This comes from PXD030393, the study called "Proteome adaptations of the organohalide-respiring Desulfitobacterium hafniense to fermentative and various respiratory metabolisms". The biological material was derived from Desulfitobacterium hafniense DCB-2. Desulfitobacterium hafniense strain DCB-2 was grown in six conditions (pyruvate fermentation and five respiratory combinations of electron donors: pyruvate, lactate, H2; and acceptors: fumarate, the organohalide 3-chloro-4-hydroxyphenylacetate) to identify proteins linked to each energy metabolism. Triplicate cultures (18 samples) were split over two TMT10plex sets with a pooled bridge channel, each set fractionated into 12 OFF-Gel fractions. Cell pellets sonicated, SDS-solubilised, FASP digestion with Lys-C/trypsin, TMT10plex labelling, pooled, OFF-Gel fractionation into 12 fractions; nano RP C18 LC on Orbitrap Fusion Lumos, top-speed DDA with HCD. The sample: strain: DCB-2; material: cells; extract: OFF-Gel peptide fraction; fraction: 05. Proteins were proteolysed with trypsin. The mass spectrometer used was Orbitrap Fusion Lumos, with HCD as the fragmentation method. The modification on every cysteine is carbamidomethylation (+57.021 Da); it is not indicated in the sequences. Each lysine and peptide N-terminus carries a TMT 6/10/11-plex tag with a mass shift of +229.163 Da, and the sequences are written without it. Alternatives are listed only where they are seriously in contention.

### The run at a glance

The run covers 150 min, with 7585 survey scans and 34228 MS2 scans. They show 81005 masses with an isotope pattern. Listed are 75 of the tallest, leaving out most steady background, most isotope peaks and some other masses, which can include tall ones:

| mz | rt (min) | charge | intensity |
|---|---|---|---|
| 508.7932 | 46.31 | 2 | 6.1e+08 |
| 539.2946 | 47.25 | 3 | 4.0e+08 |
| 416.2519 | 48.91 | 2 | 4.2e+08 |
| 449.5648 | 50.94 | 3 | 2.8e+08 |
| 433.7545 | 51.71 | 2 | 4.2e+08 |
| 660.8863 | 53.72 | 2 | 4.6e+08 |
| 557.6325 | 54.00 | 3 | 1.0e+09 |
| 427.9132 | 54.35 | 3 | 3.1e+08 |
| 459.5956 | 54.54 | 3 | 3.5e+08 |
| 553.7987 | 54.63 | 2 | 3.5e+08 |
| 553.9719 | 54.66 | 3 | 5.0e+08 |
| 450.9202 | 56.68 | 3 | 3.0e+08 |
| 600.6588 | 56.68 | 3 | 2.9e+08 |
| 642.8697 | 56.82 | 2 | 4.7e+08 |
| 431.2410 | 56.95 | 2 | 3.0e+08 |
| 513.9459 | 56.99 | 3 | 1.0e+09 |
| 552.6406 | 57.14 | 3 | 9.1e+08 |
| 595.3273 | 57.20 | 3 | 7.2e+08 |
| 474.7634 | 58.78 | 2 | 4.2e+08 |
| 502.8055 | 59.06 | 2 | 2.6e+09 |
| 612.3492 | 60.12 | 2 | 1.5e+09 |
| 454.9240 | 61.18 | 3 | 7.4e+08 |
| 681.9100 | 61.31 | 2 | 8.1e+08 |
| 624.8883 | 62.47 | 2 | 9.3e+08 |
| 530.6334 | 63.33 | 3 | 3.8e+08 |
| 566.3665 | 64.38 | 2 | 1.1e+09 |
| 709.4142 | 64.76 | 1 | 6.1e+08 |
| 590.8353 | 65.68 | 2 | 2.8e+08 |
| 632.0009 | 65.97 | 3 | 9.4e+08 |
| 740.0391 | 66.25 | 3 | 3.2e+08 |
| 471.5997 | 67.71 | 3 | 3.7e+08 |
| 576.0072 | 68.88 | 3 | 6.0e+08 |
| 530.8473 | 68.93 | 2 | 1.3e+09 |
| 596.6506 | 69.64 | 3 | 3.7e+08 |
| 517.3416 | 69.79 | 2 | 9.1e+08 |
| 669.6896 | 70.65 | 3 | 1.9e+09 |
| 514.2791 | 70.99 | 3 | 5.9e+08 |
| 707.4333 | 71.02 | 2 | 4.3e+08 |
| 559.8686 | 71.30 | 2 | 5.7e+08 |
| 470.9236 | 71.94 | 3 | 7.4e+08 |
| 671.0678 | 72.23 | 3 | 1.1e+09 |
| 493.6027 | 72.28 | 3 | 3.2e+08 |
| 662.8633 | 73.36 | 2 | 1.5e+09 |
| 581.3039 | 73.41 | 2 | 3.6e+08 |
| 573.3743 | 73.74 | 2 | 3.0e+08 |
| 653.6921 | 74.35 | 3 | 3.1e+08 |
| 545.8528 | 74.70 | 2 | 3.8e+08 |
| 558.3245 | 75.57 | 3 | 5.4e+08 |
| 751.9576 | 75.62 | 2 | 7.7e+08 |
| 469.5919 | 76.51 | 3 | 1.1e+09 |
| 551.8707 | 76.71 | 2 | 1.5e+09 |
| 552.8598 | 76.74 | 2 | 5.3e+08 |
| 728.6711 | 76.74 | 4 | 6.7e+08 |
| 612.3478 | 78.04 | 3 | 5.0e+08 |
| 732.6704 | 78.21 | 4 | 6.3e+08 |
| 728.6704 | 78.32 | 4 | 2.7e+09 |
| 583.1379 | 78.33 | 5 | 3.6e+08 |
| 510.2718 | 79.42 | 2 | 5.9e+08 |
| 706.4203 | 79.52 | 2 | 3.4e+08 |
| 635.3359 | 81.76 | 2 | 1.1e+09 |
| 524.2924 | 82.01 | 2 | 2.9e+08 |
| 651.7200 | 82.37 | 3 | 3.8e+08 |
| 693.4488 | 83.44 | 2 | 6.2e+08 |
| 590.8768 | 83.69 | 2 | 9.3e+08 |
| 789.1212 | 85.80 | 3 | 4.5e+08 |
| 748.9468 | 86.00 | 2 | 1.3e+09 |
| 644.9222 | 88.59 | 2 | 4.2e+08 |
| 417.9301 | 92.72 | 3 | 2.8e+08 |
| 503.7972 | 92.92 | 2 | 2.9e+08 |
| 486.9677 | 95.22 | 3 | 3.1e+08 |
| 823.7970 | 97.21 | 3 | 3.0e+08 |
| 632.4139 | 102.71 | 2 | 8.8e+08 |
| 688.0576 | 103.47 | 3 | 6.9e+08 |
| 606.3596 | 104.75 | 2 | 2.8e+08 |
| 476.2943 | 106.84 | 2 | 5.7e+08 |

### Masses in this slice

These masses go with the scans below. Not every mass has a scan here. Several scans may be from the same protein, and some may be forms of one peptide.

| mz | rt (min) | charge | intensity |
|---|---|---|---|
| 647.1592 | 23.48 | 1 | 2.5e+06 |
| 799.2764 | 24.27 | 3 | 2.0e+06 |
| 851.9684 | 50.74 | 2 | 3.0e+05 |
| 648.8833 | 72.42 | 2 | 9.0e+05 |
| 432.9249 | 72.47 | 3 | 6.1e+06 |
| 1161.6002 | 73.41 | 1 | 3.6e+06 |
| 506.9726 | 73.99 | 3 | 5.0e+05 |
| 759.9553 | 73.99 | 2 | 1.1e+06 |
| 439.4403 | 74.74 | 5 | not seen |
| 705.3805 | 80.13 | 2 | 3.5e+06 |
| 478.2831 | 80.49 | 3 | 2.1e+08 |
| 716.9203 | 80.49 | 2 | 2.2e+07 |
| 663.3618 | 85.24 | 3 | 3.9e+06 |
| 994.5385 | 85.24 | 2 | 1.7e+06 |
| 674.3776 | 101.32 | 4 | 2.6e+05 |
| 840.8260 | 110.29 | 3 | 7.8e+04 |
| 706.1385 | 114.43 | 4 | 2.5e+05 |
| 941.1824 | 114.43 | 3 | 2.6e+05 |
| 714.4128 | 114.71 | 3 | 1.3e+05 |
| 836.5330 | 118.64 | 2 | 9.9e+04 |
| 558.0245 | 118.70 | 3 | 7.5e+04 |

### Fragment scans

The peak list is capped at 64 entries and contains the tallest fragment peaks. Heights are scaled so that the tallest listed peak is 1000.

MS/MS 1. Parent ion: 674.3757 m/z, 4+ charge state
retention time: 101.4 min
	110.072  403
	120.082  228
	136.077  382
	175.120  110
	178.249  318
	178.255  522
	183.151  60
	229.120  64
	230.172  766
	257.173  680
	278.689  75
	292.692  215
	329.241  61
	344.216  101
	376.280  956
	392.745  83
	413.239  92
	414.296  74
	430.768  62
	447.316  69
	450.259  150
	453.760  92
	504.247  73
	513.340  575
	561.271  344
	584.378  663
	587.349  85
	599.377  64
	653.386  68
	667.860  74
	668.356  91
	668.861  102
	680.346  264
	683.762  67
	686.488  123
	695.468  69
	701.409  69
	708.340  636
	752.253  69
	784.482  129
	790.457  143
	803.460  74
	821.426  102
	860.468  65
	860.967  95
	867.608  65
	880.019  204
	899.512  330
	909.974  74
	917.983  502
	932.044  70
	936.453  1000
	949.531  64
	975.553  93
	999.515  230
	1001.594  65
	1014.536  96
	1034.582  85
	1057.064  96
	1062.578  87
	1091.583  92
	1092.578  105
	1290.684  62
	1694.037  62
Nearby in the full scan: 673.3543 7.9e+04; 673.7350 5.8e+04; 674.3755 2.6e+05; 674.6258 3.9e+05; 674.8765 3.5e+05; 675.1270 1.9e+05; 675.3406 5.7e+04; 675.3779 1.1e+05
Peak assignments:
imm(H)	110.07
imm(F)	120.08
imm(Y)	136.08
internal ID	229.12
cleaved tag	230.17
y2²⁺	257.17
y3²⁺	292.69
b1	344.22
y1	376.28
y5²⁺	430.77
b2	504.25
y2	513.34
b3	561.27
y3	584.38
a4	680.35
internal KLDD	701.41
b4	708.34
internal PTKLD	784.48
b5	821.43
b11²⁺	860.47
b11²⁺ 13C	860.97
y11²⁺	880.02
internal PTKLDD	899.51
b12²⁺	917.98
b6	936.45
y6	975.55
b13²⁺	999.52
b15²⁺	1091.58
Match: NCGFIDPTKLDDYLAHK
Match confidence: 0.99
Source protein: NADH dehydrogenase (Quinone) (Dhaf_1397, B8FNS8)

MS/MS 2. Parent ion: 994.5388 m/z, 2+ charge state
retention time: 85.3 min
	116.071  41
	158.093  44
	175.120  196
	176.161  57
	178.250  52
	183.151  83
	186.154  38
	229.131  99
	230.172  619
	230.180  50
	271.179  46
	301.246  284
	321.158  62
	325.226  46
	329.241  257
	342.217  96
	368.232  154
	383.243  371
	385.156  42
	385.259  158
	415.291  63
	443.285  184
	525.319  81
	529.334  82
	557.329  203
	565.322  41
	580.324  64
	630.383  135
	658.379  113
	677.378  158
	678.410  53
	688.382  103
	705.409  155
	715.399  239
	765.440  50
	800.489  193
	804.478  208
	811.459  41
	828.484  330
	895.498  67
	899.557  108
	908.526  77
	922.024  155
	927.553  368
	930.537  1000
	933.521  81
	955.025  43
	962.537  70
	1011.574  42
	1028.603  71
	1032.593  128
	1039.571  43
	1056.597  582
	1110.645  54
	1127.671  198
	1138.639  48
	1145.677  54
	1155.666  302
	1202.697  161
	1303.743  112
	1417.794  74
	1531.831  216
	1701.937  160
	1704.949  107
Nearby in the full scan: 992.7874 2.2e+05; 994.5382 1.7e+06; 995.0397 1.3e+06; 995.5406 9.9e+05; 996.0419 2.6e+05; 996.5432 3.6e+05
Peak assignments:
y1-NH3	158.09
y1	175.12
cleaved tag	230.17
y2-NH3	271.18
a1	301.25
b1	329.24
y3-NH3	368.23
y3	385.26
a2	415.29
b2	443.29
y5-CH4SO	525.32
a3	529.33
b3	557.33
a4	630.38
b4	658.38
b5	715.40
a6	800.49
b6-NH3	811.46
b6	828.48
a7	899.56
b7	927.55
p-CH4SO²⁺	962.54
a8	1028.60
b8-NH3	1039.57
b8	1056.60
a9	1127.67
b9-NH3	1138.64
b9	1155.67
Match: VNNTGLVEVPM[Oxidation]GM[Oxidation]PLR
Match confidence: 0.99
Source protein: NADH dehydrogenase (Quinone) (Dhaf_1397, B8FNS8)

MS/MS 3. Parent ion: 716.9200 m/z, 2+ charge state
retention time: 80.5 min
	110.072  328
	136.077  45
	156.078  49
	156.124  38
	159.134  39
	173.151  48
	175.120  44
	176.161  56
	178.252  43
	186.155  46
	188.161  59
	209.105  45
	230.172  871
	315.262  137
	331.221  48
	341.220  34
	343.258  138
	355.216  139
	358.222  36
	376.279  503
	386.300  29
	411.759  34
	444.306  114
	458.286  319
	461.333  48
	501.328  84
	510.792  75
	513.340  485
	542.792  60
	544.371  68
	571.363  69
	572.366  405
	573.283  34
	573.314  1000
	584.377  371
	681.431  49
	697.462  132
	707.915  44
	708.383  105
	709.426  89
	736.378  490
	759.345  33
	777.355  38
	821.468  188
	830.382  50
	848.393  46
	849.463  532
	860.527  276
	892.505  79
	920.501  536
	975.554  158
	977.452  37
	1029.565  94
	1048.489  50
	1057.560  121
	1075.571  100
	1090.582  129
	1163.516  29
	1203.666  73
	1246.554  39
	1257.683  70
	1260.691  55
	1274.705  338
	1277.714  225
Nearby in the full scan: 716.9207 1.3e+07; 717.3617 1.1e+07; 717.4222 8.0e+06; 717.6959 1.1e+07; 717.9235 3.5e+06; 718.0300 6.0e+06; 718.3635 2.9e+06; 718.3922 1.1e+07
Relative to scan 1, the neutral mass is about 1261.65 Da lighter. Recurring here: scan 1's y1, y2, y3 and y6.
Peak assignments:
imm(H)	110.07
imm(Y)	136.08
internal AH	209.11
cleaved tag	230.17
a1	315.26
b1	343.26
y1	376.28
b2	458.29
y2	513.34
b3	573.31
y3	584.38
y4	697.46
p-H2O²⁺	707.92
a4	708.38
b4	736.38
a5	821.47
b5	849.46
y5	860.53
a6	892.51
b6	920.50
y6	975.55
a7	1029.57
b7	1057.56
y7	1090.58
Match: LDDYLAHK
Match confidence: 0.99
Source protein: NADH dehydrogenase (Quinone) (Dhaf_1397, B8FNS8)

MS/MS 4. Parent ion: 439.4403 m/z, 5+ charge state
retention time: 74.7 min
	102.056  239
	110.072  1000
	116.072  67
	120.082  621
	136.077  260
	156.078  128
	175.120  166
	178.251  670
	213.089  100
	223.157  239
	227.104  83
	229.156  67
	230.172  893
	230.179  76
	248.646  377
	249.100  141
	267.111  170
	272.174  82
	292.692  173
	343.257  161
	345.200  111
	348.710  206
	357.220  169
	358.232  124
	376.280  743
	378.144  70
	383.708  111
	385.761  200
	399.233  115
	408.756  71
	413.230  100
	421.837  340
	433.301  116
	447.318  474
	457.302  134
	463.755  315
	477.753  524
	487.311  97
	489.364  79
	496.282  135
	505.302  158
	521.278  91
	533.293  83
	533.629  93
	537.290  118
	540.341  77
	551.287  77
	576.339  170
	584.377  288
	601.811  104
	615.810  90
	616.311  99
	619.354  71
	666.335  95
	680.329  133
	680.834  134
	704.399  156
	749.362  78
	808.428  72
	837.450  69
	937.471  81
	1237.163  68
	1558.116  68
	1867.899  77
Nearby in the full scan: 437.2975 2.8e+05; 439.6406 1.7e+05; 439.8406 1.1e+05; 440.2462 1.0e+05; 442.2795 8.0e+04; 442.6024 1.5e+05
Peak assignments:
imm(E)	102.06
imm(H)	110.07
imm(F)	120.08
imm(Y)	136.08
cleaved tag	230.17
y3²⁺	292.69
b3²⁺	348.71
y1	376.28
b4²⁺	413.23
y2	447.32
b5²⁺	477.75
b6²⁺	551.29
y3	584.38
b7²⁺	615.81
b7²⁺ 13C	616.31
b8²⁺	680.33
b8²⁺ 13C	680.83
b4-NH3	808.43
b5-NH3	937.47
Match: YFREEFEEHIHAK
Match confidence: 0.99
Source protein: NADH dehydrogenase (Quinone) (Dhaf_1397, B8FNS8)

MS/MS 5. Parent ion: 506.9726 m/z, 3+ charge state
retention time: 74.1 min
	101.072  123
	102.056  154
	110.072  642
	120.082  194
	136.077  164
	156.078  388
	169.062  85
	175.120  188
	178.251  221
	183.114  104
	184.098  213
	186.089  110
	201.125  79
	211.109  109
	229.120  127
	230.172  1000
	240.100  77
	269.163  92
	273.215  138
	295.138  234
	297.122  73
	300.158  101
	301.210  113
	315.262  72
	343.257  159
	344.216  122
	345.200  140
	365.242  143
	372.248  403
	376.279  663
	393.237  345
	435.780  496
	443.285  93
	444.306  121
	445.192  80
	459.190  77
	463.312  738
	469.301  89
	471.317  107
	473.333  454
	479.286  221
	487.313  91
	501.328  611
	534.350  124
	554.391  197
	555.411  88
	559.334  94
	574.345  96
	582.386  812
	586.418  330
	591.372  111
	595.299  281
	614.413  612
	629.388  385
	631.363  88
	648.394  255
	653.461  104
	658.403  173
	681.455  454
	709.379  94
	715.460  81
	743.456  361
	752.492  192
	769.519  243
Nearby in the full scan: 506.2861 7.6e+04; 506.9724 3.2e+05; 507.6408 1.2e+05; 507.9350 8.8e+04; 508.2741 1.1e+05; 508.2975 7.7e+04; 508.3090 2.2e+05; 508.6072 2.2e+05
Peak assignments:
imm(Q)	101.07
imm(E)	102.06
cleaved tag	230.17
internal GLE	300.16
a1	315.26
b1	343.26
y1	376.28
b2	444.31
y2	463.31
a3	473.33
b3	501.33
y3-NH3	574.35
a4	586.42
y3	591.37
b4	614.41
y4-NH3	631.36
y4	648.39
a5	715.46
b5	743.46
Match: LTGLEQGQSK
Match confidence: 0.99
Source protein: Uncharacterized protein (Dhaf_4157, B8FTS3)

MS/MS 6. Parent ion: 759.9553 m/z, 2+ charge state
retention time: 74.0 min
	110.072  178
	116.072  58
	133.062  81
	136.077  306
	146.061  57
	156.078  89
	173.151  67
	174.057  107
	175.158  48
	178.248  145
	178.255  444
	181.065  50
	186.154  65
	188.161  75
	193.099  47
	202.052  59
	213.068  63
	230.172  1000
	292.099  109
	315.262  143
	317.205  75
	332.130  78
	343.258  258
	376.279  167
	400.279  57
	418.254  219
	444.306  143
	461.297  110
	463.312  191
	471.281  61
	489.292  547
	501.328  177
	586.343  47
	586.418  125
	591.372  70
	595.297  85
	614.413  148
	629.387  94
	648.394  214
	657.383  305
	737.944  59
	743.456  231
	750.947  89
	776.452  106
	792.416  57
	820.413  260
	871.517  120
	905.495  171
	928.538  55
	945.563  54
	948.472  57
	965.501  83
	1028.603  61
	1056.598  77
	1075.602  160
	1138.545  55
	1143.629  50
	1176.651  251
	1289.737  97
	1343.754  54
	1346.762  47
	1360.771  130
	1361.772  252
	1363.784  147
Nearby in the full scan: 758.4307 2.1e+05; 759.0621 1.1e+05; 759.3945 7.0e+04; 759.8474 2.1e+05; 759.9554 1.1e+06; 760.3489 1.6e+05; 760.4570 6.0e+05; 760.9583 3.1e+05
Same neutral mass as scan 5, in a different charge state and at about the same time. Shared peaks include that scan's b2, b3, b4, b5, y1, y2, y3 and y4.
Peak assignments:
cleaved tag	230.17
a1	315.26
b1	343.26
y1	376.28
b2	444.31
y2	463.31
b3	501.33
a4	586.42
y3	591.37
b4	614.41
y4	648.39
b5	743.46
p-H2O²⁺	750.95
y5	776.45
b6	871.52
y6	905.50
b7	928.54
a8	1028.60
b8	1056.60
y8	1075.60
b9	1143.63
y9	1176.65
Match: LTGLEQGQSK
Match confidence: 0.99
Source protein: Uncharacterized protein (Dhaf_4157, B8FTS3)

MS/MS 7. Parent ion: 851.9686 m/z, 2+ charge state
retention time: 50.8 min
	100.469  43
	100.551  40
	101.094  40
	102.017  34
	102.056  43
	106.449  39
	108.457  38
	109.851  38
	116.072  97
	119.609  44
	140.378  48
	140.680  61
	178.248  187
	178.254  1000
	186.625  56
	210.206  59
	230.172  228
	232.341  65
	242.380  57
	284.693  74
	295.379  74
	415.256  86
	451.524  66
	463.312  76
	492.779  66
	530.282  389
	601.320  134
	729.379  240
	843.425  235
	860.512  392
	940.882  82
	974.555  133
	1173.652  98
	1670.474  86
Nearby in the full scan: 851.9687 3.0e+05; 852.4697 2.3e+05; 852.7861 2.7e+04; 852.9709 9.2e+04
Peak assignments:
cleaved tag	230.17
b2	415.26
y2	463.31
b3	530.28
b4	601.32
b5	729.38
b6	843.43
y7	860.51
y8	974.56
y10	1173.65
Match: QGDAQNPGTAASK
Match confidence: 0.99
Source protein: YdjG (Dhaf_3076, B8G038)

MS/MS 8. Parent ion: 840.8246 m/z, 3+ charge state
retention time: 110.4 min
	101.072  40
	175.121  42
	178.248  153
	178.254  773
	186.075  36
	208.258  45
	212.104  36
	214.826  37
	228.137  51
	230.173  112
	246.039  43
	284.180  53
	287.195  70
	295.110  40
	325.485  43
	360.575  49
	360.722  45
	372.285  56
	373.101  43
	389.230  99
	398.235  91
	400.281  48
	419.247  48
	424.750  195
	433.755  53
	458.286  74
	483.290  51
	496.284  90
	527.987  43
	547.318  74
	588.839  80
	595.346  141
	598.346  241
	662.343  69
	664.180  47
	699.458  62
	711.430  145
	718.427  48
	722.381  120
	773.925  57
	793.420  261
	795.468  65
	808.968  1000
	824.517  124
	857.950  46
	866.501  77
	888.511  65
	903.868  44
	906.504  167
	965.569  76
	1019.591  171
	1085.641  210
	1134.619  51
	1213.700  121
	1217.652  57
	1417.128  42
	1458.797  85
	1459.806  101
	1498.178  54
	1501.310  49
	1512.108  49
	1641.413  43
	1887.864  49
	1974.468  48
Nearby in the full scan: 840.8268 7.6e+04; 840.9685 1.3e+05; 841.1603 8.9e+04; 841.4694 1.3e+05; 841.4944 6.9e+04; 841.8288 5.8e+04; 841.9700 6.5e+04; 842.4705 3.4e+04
Peak assignments:
imm(Q)	101.07
y1	175.12
cleaved tag	230.17
b5-H2O²⁺	389.23
b5²⁺	398.24
b6-H2O²⁺	424.75
b6²⁺	433.76
b2	458.29
b7²⁺	483.29
b8²⁺	547.32
b9-H2O²⁺	588.84
b3	595.35
y11-H2O²⁺	598.35
y6	699.46
b5	795.47
b6	866.50
b7	965.57
y10	1085.64
y11	1213.70
Match: LDHISAVQTIQGESINILALR
Match confidence: 0.99
Source protein: Uncharacterized protein (Dhaf_4157, B8FTS3)

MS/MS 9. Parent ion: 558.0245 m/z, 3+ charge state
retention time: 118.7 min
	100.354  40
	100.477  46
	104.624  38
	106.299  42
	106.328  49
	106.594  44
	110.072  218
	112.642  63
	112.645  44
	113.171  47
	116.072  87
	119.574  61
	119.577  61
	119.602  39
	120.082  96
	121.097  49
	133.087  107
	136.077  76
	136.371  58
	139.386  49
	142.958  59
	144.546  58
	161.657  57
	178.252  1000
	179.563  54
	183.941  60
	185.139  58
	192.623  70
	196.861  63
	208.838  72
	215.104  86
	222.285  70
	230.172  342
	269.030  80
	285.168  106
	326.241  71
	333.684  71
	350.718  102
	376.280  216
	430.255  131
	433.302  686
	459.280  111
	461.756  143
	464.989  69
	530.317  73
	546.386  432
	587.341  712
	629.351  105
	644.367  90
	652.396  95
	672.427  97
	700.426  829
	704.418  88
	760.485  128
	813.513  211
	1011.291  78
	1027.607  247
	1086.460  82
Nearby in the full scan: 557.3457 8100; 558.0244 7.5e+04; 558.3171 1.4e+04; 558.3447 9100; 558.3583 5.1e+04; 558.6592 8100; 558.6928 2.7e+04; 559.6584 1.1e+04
Peak assignments:
internal VD	215.10
cleaved tag	230.17
y1	376.28
y2	433.30
b3	459.28
y3	546.39
b4	587.34
a5	672.43
b5	700.43
y5	760.49
b6	813.51
b8	1027.61
Match: GATQLLVDVLGK
Match confidence: 0.99
Source protein: Tautomerase (Dhaf_1640, B8FPG1)

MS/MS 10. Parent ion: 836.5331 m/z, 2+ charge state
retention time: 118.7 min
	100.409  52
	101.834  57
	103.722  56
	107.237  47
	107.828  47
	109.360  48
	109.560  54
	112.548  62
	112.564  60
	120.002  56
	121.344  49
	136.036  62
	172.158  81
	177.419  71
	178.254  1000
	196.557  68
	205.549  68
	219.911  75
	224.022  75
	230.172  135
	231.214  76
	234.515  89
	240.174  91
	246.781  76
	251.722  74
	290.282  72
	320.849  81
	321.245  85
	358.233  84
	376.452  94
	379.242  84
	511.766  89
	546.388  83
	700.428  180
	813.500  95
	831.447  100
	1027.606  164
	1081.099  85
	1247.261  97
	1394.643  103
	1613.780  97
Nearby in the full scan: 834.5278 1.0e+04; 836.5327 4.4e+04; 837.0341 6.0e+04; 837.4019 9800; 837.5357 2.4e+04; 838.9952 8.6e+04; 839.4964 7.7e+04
The same neutral mass as scan 9, in a different charge state and at about the same time. Recurring here: that scan's b5, b8 and y3.
Peak assignments:
cleaved tag	230.17
b2	358.23
y3	546.39
b5	700.43
b8	1027.61
Match: GATQLLVDVLGK
Match confidence: 0.90
Source protein: Tautomerase (Dhaf_1640, B8FPG1)

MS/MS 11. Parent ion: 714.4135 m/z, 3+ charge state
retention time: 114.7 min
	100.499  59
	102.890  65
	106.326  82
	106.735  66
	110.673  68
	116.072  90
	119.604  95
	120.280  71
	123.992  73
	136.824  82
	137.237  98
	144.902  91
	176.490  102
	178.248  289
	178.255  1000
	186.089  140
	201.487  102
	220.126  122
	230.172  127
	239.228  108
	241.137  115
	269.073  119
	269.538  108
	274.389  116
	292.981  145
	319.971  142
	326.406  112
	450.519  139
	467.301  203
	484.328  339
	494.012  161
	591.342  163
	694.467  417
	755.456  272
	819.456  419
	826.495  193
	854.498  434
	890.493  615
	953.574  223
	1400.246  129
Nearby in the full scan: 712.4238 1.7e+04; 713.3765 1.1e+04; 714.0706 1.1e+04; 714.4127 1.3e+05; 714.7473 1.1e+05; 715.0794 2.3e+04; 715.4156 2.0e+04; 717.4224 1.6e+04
Peak assignments:
cleaved tag	230.17
y4-NH3	467.30
y4	484.33
b3	591.34
y6	694.47
b5-CH4SO	755.46
b5	819.46
b6-CH4SO	826.50
y7	854.50
b6	890.49
y8	953.57
Match: M[Oxidation]ITIDALGQVCPIPVIR
Match confidence: 0.90
Source protein: SirA family protein (Dhaf_4588, B8FWU1)

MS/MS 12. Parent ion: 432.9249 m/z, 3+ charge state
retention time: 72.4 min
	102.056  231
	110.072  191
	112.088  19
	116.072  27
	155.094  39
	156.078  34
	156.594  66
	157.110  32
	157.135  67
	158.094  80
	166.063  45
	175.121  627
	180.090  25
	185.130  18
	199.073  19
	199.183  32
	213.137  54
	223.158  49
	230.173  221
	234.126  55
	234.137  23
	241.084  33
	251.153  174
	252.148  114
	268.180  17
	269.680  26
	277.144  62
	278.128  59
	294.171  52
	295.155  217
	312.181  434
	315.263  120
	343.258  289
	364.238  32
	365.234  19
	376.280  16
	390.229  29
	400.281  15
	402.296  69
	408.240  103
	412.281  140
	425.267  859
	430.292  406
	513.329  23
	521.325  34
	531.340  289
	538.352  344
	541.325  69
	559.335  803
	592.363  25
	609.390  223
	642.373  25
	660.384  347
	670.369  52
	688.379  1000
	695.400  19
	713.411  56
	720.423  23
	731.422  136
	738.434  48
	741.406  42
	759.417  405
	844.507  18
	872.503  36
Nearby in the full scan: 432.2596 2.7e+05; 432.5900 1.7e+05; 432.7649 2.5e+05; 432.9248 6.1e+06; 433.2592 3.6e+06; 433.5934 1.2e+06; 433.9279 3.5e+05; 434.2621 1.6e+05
Peak assignments:
imm(E)	102.06
imm(H)	110.07
imm(R-NH3)	112.09
y2²⁺	156.59
y1-H2O	157.11
internal AI-CO	157.14
y1-NH3	158.09
y1	175.12
internal AI	185.13
y3²⁺	213.14
internal LH-CO	223.16
cleaved tag	230.17
internal LH	251.15
y4²⁺	269.68
y2-H2O	294.17
y2-NH3	295.16
y2	312.18
a1	315.26
b1	343.26
internal ILH	364.24
a2	402.30
y3-NH3	408.24
b2-H2O	412.28
y3	425.27
b2	430.29
y4-NH3	521.33
a3	531.34
y4	538.35
b3-H2O	541.33
b3	559.34
y5-NH3	592.36
y5	609.39
a4	660.38
b4-H2O	670.37
b4	688.38
y6-H2O	720.42
a5	731.42
y6	738.43
b5-H2O	741.41
b5	759.42
a6	844.51
b6	872.50
Match: LSEEAILHR
Match confidence: 0.99
Source protein: ABC transporter related (Dhaf_0275, B8G0S4)

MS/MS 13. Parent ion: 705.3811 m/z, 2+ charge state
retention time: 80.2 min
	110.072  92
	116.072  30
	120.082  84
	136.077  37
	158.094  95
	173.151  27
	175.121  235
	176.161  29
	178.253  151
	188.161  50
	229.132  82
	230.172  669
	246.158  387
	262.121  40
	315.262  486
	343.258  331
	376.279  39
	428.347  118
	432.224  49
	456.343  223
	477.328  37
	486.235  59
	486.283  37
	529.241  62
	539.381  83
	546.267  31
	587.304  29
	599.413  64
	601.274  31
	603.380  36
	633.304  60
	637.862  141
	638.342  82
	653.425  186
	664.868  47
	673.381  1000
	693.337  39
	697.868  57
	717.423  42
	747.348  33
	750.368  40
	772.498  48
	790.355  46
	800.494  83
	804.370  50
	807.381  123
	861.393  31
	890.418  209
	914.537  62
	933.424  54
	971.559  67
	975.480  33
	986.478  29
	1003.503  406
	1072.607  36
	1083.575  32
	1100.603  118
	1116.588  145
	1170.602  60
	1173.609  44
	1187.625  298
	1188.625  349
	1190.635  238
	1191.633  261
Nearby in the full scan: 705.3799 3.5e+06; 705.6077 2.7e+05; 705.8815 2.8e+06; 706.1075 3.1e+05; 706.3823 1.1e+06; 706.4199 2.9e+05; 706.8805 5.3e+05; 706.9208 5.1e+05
Peak assignments:
imm(F)	120.08
y1-NH3	158.09
y1	175.12
y2-NH3	229.13
cleaved tag	230.17
y2	246.16
a1	315.26
b1	343.26
a2	428.35
y4	432.22
b2	456.34
y5-NH3	529.24
b3-CH4SO	539.38
y5	546.27
b3	603.38
b4-CH4SO	653.43
p-CH4SO²⁺	673.38
y6	693.34
b4	717.42
y7-NH3	790.36
b5-CH4SO	800.49
y7	807.38
y8-CH4SO	890.42
b6-CH4SO	914.54
b7-CH4SO	971.56
y9-CH4SO	1003.50
b8-CH4SO	1100.60
Match: ILM[Oxidation]NFNGEAR
Match confidence: 0.99
Source protein: Small ribosomal subunit protein bS6 (rpsF, B8G0J4)

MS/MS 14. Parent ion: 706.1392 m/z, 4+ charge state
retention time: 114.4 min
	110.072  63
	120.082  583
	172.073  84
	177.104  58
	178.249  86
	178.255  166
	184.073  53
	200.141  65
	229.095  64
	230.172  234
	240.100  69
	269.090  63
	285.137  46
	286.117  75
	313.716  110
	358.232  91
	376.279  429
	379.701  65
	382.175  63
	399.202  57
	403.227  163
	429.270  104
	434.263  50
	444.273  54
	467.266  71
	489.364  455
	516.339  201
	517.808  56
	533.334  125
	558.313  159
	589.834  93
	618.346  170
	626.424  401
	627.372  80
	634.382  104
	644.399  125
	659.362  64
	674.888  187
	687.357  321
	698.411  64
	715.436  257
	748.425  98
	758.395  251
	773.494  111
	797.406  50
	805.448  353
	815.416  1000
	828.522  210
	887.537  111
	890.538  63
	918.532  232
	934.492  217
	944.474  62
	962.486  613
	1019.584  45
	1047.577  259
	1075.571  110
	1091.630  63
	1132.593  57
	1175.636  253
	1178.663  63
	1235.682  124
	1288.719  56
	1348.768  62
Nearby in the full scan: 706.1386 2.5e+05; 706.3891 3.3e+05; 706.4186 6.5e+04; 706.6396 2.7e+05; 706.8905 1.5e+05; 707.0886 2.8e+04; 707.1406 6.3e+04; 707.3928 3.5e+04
Peak assignments:
imm(H)	110.07
imm(F)	120.08
internal GN	172.07
internal NN	229.10
cleaved tag	230.17
internal FH	285.14
internal GNN	286.12
y3²⁺	313.72
b1	358.23
y1	376.28
internal LGNN	399.20
b2	429.27
y5²⁺	444.27
y2	489.36
y6²⁺	517.81
b3	558.31
y8²⁺	589.83
y9²⁺	618.35
y3	626.42
a4	659.36
y10²⁺	674.89
b4	687.36
b5	758.40
y4	773.49
b6-H2O	797.41
b6	815.42
y5	887.54
a7	934.49
b7-H2O	944.47
b7	962.49
a8	1047.58
b8	1075.57
y7	1091.63
b9	1132.59
y8	1178.66
y9	1235.68
y10	1348.77
Match: QAEEAGFLGNNILGSGFNFHLK
Match confidence: 0.99
Source protein: NADH dehydrogenase (Quinone) (Dhaf_1397, B8FNS8)

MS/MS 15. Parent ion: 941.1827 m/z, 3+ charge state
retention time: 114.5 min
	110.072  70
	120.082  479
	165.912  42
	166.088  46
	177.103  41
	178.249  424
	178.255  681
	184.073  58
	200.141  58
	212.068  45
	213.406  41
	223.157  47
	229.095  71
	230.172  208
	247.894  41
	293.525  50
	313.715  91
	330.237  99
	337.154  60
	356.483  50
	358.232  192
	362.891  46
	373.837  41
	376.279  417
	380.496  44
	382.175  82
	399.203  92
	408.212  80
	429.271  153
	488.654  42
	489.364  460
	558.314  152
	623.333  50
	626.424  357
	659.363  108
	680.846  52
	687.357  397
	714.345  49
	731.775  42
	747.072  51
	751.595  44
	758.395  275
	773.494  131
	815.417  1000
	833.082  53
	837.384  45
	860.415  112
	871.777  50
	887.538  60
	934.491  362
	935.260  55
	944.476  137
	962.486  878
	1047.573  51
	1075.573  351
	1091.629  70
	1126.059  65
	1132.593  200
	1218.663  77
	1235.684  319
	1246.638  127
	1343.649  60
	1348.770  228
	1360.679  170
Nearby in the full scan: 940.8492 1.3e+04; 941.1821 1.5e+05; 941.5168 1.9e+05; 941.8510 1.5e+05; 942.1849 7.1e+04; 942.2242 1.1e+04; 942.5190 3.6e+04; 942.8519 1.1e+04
The same neutral mass as scan 14, in a different charge state and at about the same time. Shared peaks include scan 14's y2, y3, y3²⁺, y4, y5, y7, y9 and y10.
Peak assignments:
imm(H)	110.07
imm(F)	120.08
internal NN	229.10
cleaved tag	230.17
y3²⁺	313.72
a1	330.24
b1	358.23
y1	376.28
internal LGNN	399.20
b2	429.27
y2	489.36
b3	558.31
y3	626.42
a4	659.36
b4	687.36
b5	758.40
y4	773.49
b6	815.42
y5	887.54
a7	934.49
b7-H2O	944.48
b7	962.49
a8	1047.57
b8	1075.57
y7	1091.63
b9	1132.59
y9-NH3	1218.66
y9	1235.68
b10	1246.64
b11-NH3	1343.65
y10	1348.77
b11	1360.68
Match: QAEEAGFLGNNILGSGFNFHLK
Match confidence: 0.99
Source protein: NADH dehydrogenase (Quinone) (Dhaf_1397, B8FNS8)

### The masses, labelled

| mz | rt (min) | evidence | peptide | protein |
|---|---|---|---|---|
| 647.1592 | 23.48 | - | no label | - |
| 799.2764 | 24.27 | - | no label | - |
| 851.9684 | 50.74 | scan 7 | QGDAQNPGTAASK | YdjG (B8G038) |
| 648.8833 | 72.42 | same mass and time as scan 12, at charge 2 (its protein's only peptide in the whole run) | LSEEAILHR | ABC transporter related (B8G0S4) (rests on one peptide) |
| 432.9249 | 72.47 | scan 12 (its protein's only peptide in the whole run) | LSEEAILHR | ABC transporter related (B8G0S4) (rests on one peptide) |
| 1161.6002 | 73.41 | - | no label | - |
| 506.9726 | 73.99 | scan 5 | LTGLEQGQSK | Uncharacterized protein (B8FTS3) |
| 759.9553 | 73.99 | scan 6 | LTGLEQGQSK | Uncharacterized protein (B8FTS3) |
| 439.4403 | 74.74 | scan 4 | YFREEFEEHIHAK | NADH dehydrogenase (Quinone) (B8FNS8) |
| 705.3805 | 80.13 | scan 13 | ILM[Oxidation]NFNGEAR | rpsF |
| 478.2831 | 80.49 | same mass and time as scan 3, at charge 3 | LDDYLAHK | NADH dehydrogenase (Quinone) (B8FNS8) |
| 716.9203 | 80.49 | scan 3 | LDDYLAHK | NADH dehydrogenase (Quinone) (B8FNS8) |
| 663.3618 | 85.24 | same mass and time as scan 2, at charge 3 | VNNTGLVEVPM[Oxidation]GM[Oxidation]PLR | NADH dehydrogenase (Quinone) (B8FNS8) |
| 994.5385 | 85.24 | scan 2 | VNNTGLVEVPM[Oxidation]GM[Oxidation]PLR | NADH dehydrogenase (Quinone) (B8FNS8) |
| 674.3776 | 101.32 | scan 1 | NCGFIDPTKLDDYLAHK | NADH dehydrogenase (Quinone) (B8FNS8) |
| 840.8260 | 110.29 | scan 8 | LDHISAVQTIQGESINILALR | Uncharacterized protein (B8FTS3) |
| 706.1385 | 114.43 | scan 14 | QAEEAGFLGNNILGSGFNFHLK | NADH dehydrogenase (Quinone) (B8FNS8) |
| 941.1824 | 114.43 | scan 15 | QAEEAGFLGNNILGSGFNFHLK | NADH dehydrogenase (Quinone) (B8FNS8) |
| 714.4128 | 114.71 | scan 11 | M[Oxidation]ITIDALGQVCPIPVIR | SirA family protein (B8FWU1) |
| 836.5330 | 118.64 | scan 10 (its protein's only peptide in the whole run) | GATQLLVDVLGK | Tautomerase (B8FPG1) (rests on one peptide) |
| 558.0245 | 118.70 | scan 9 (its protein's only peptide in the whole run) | GATQLLVDVLGK | Tautomerase (B8FPG1) (rests on one peptide) |

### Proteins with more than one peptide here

- Scans 1, 2, 3, 4, 14 and 15: 5 peptides of NADH dehydrogenase (Quinone) (Dhaf_1397, B8FNS8). These scans cover residues 123-139, 253-274, 360-375 and 517-529 of its 597 residues.
- Scans 5, 6 and 8: 2 peptides of Uncharacterized protein (Dhaf_4157, B8FTS3). These scans cover residues 14-23 and 166-186 of its 201 residues.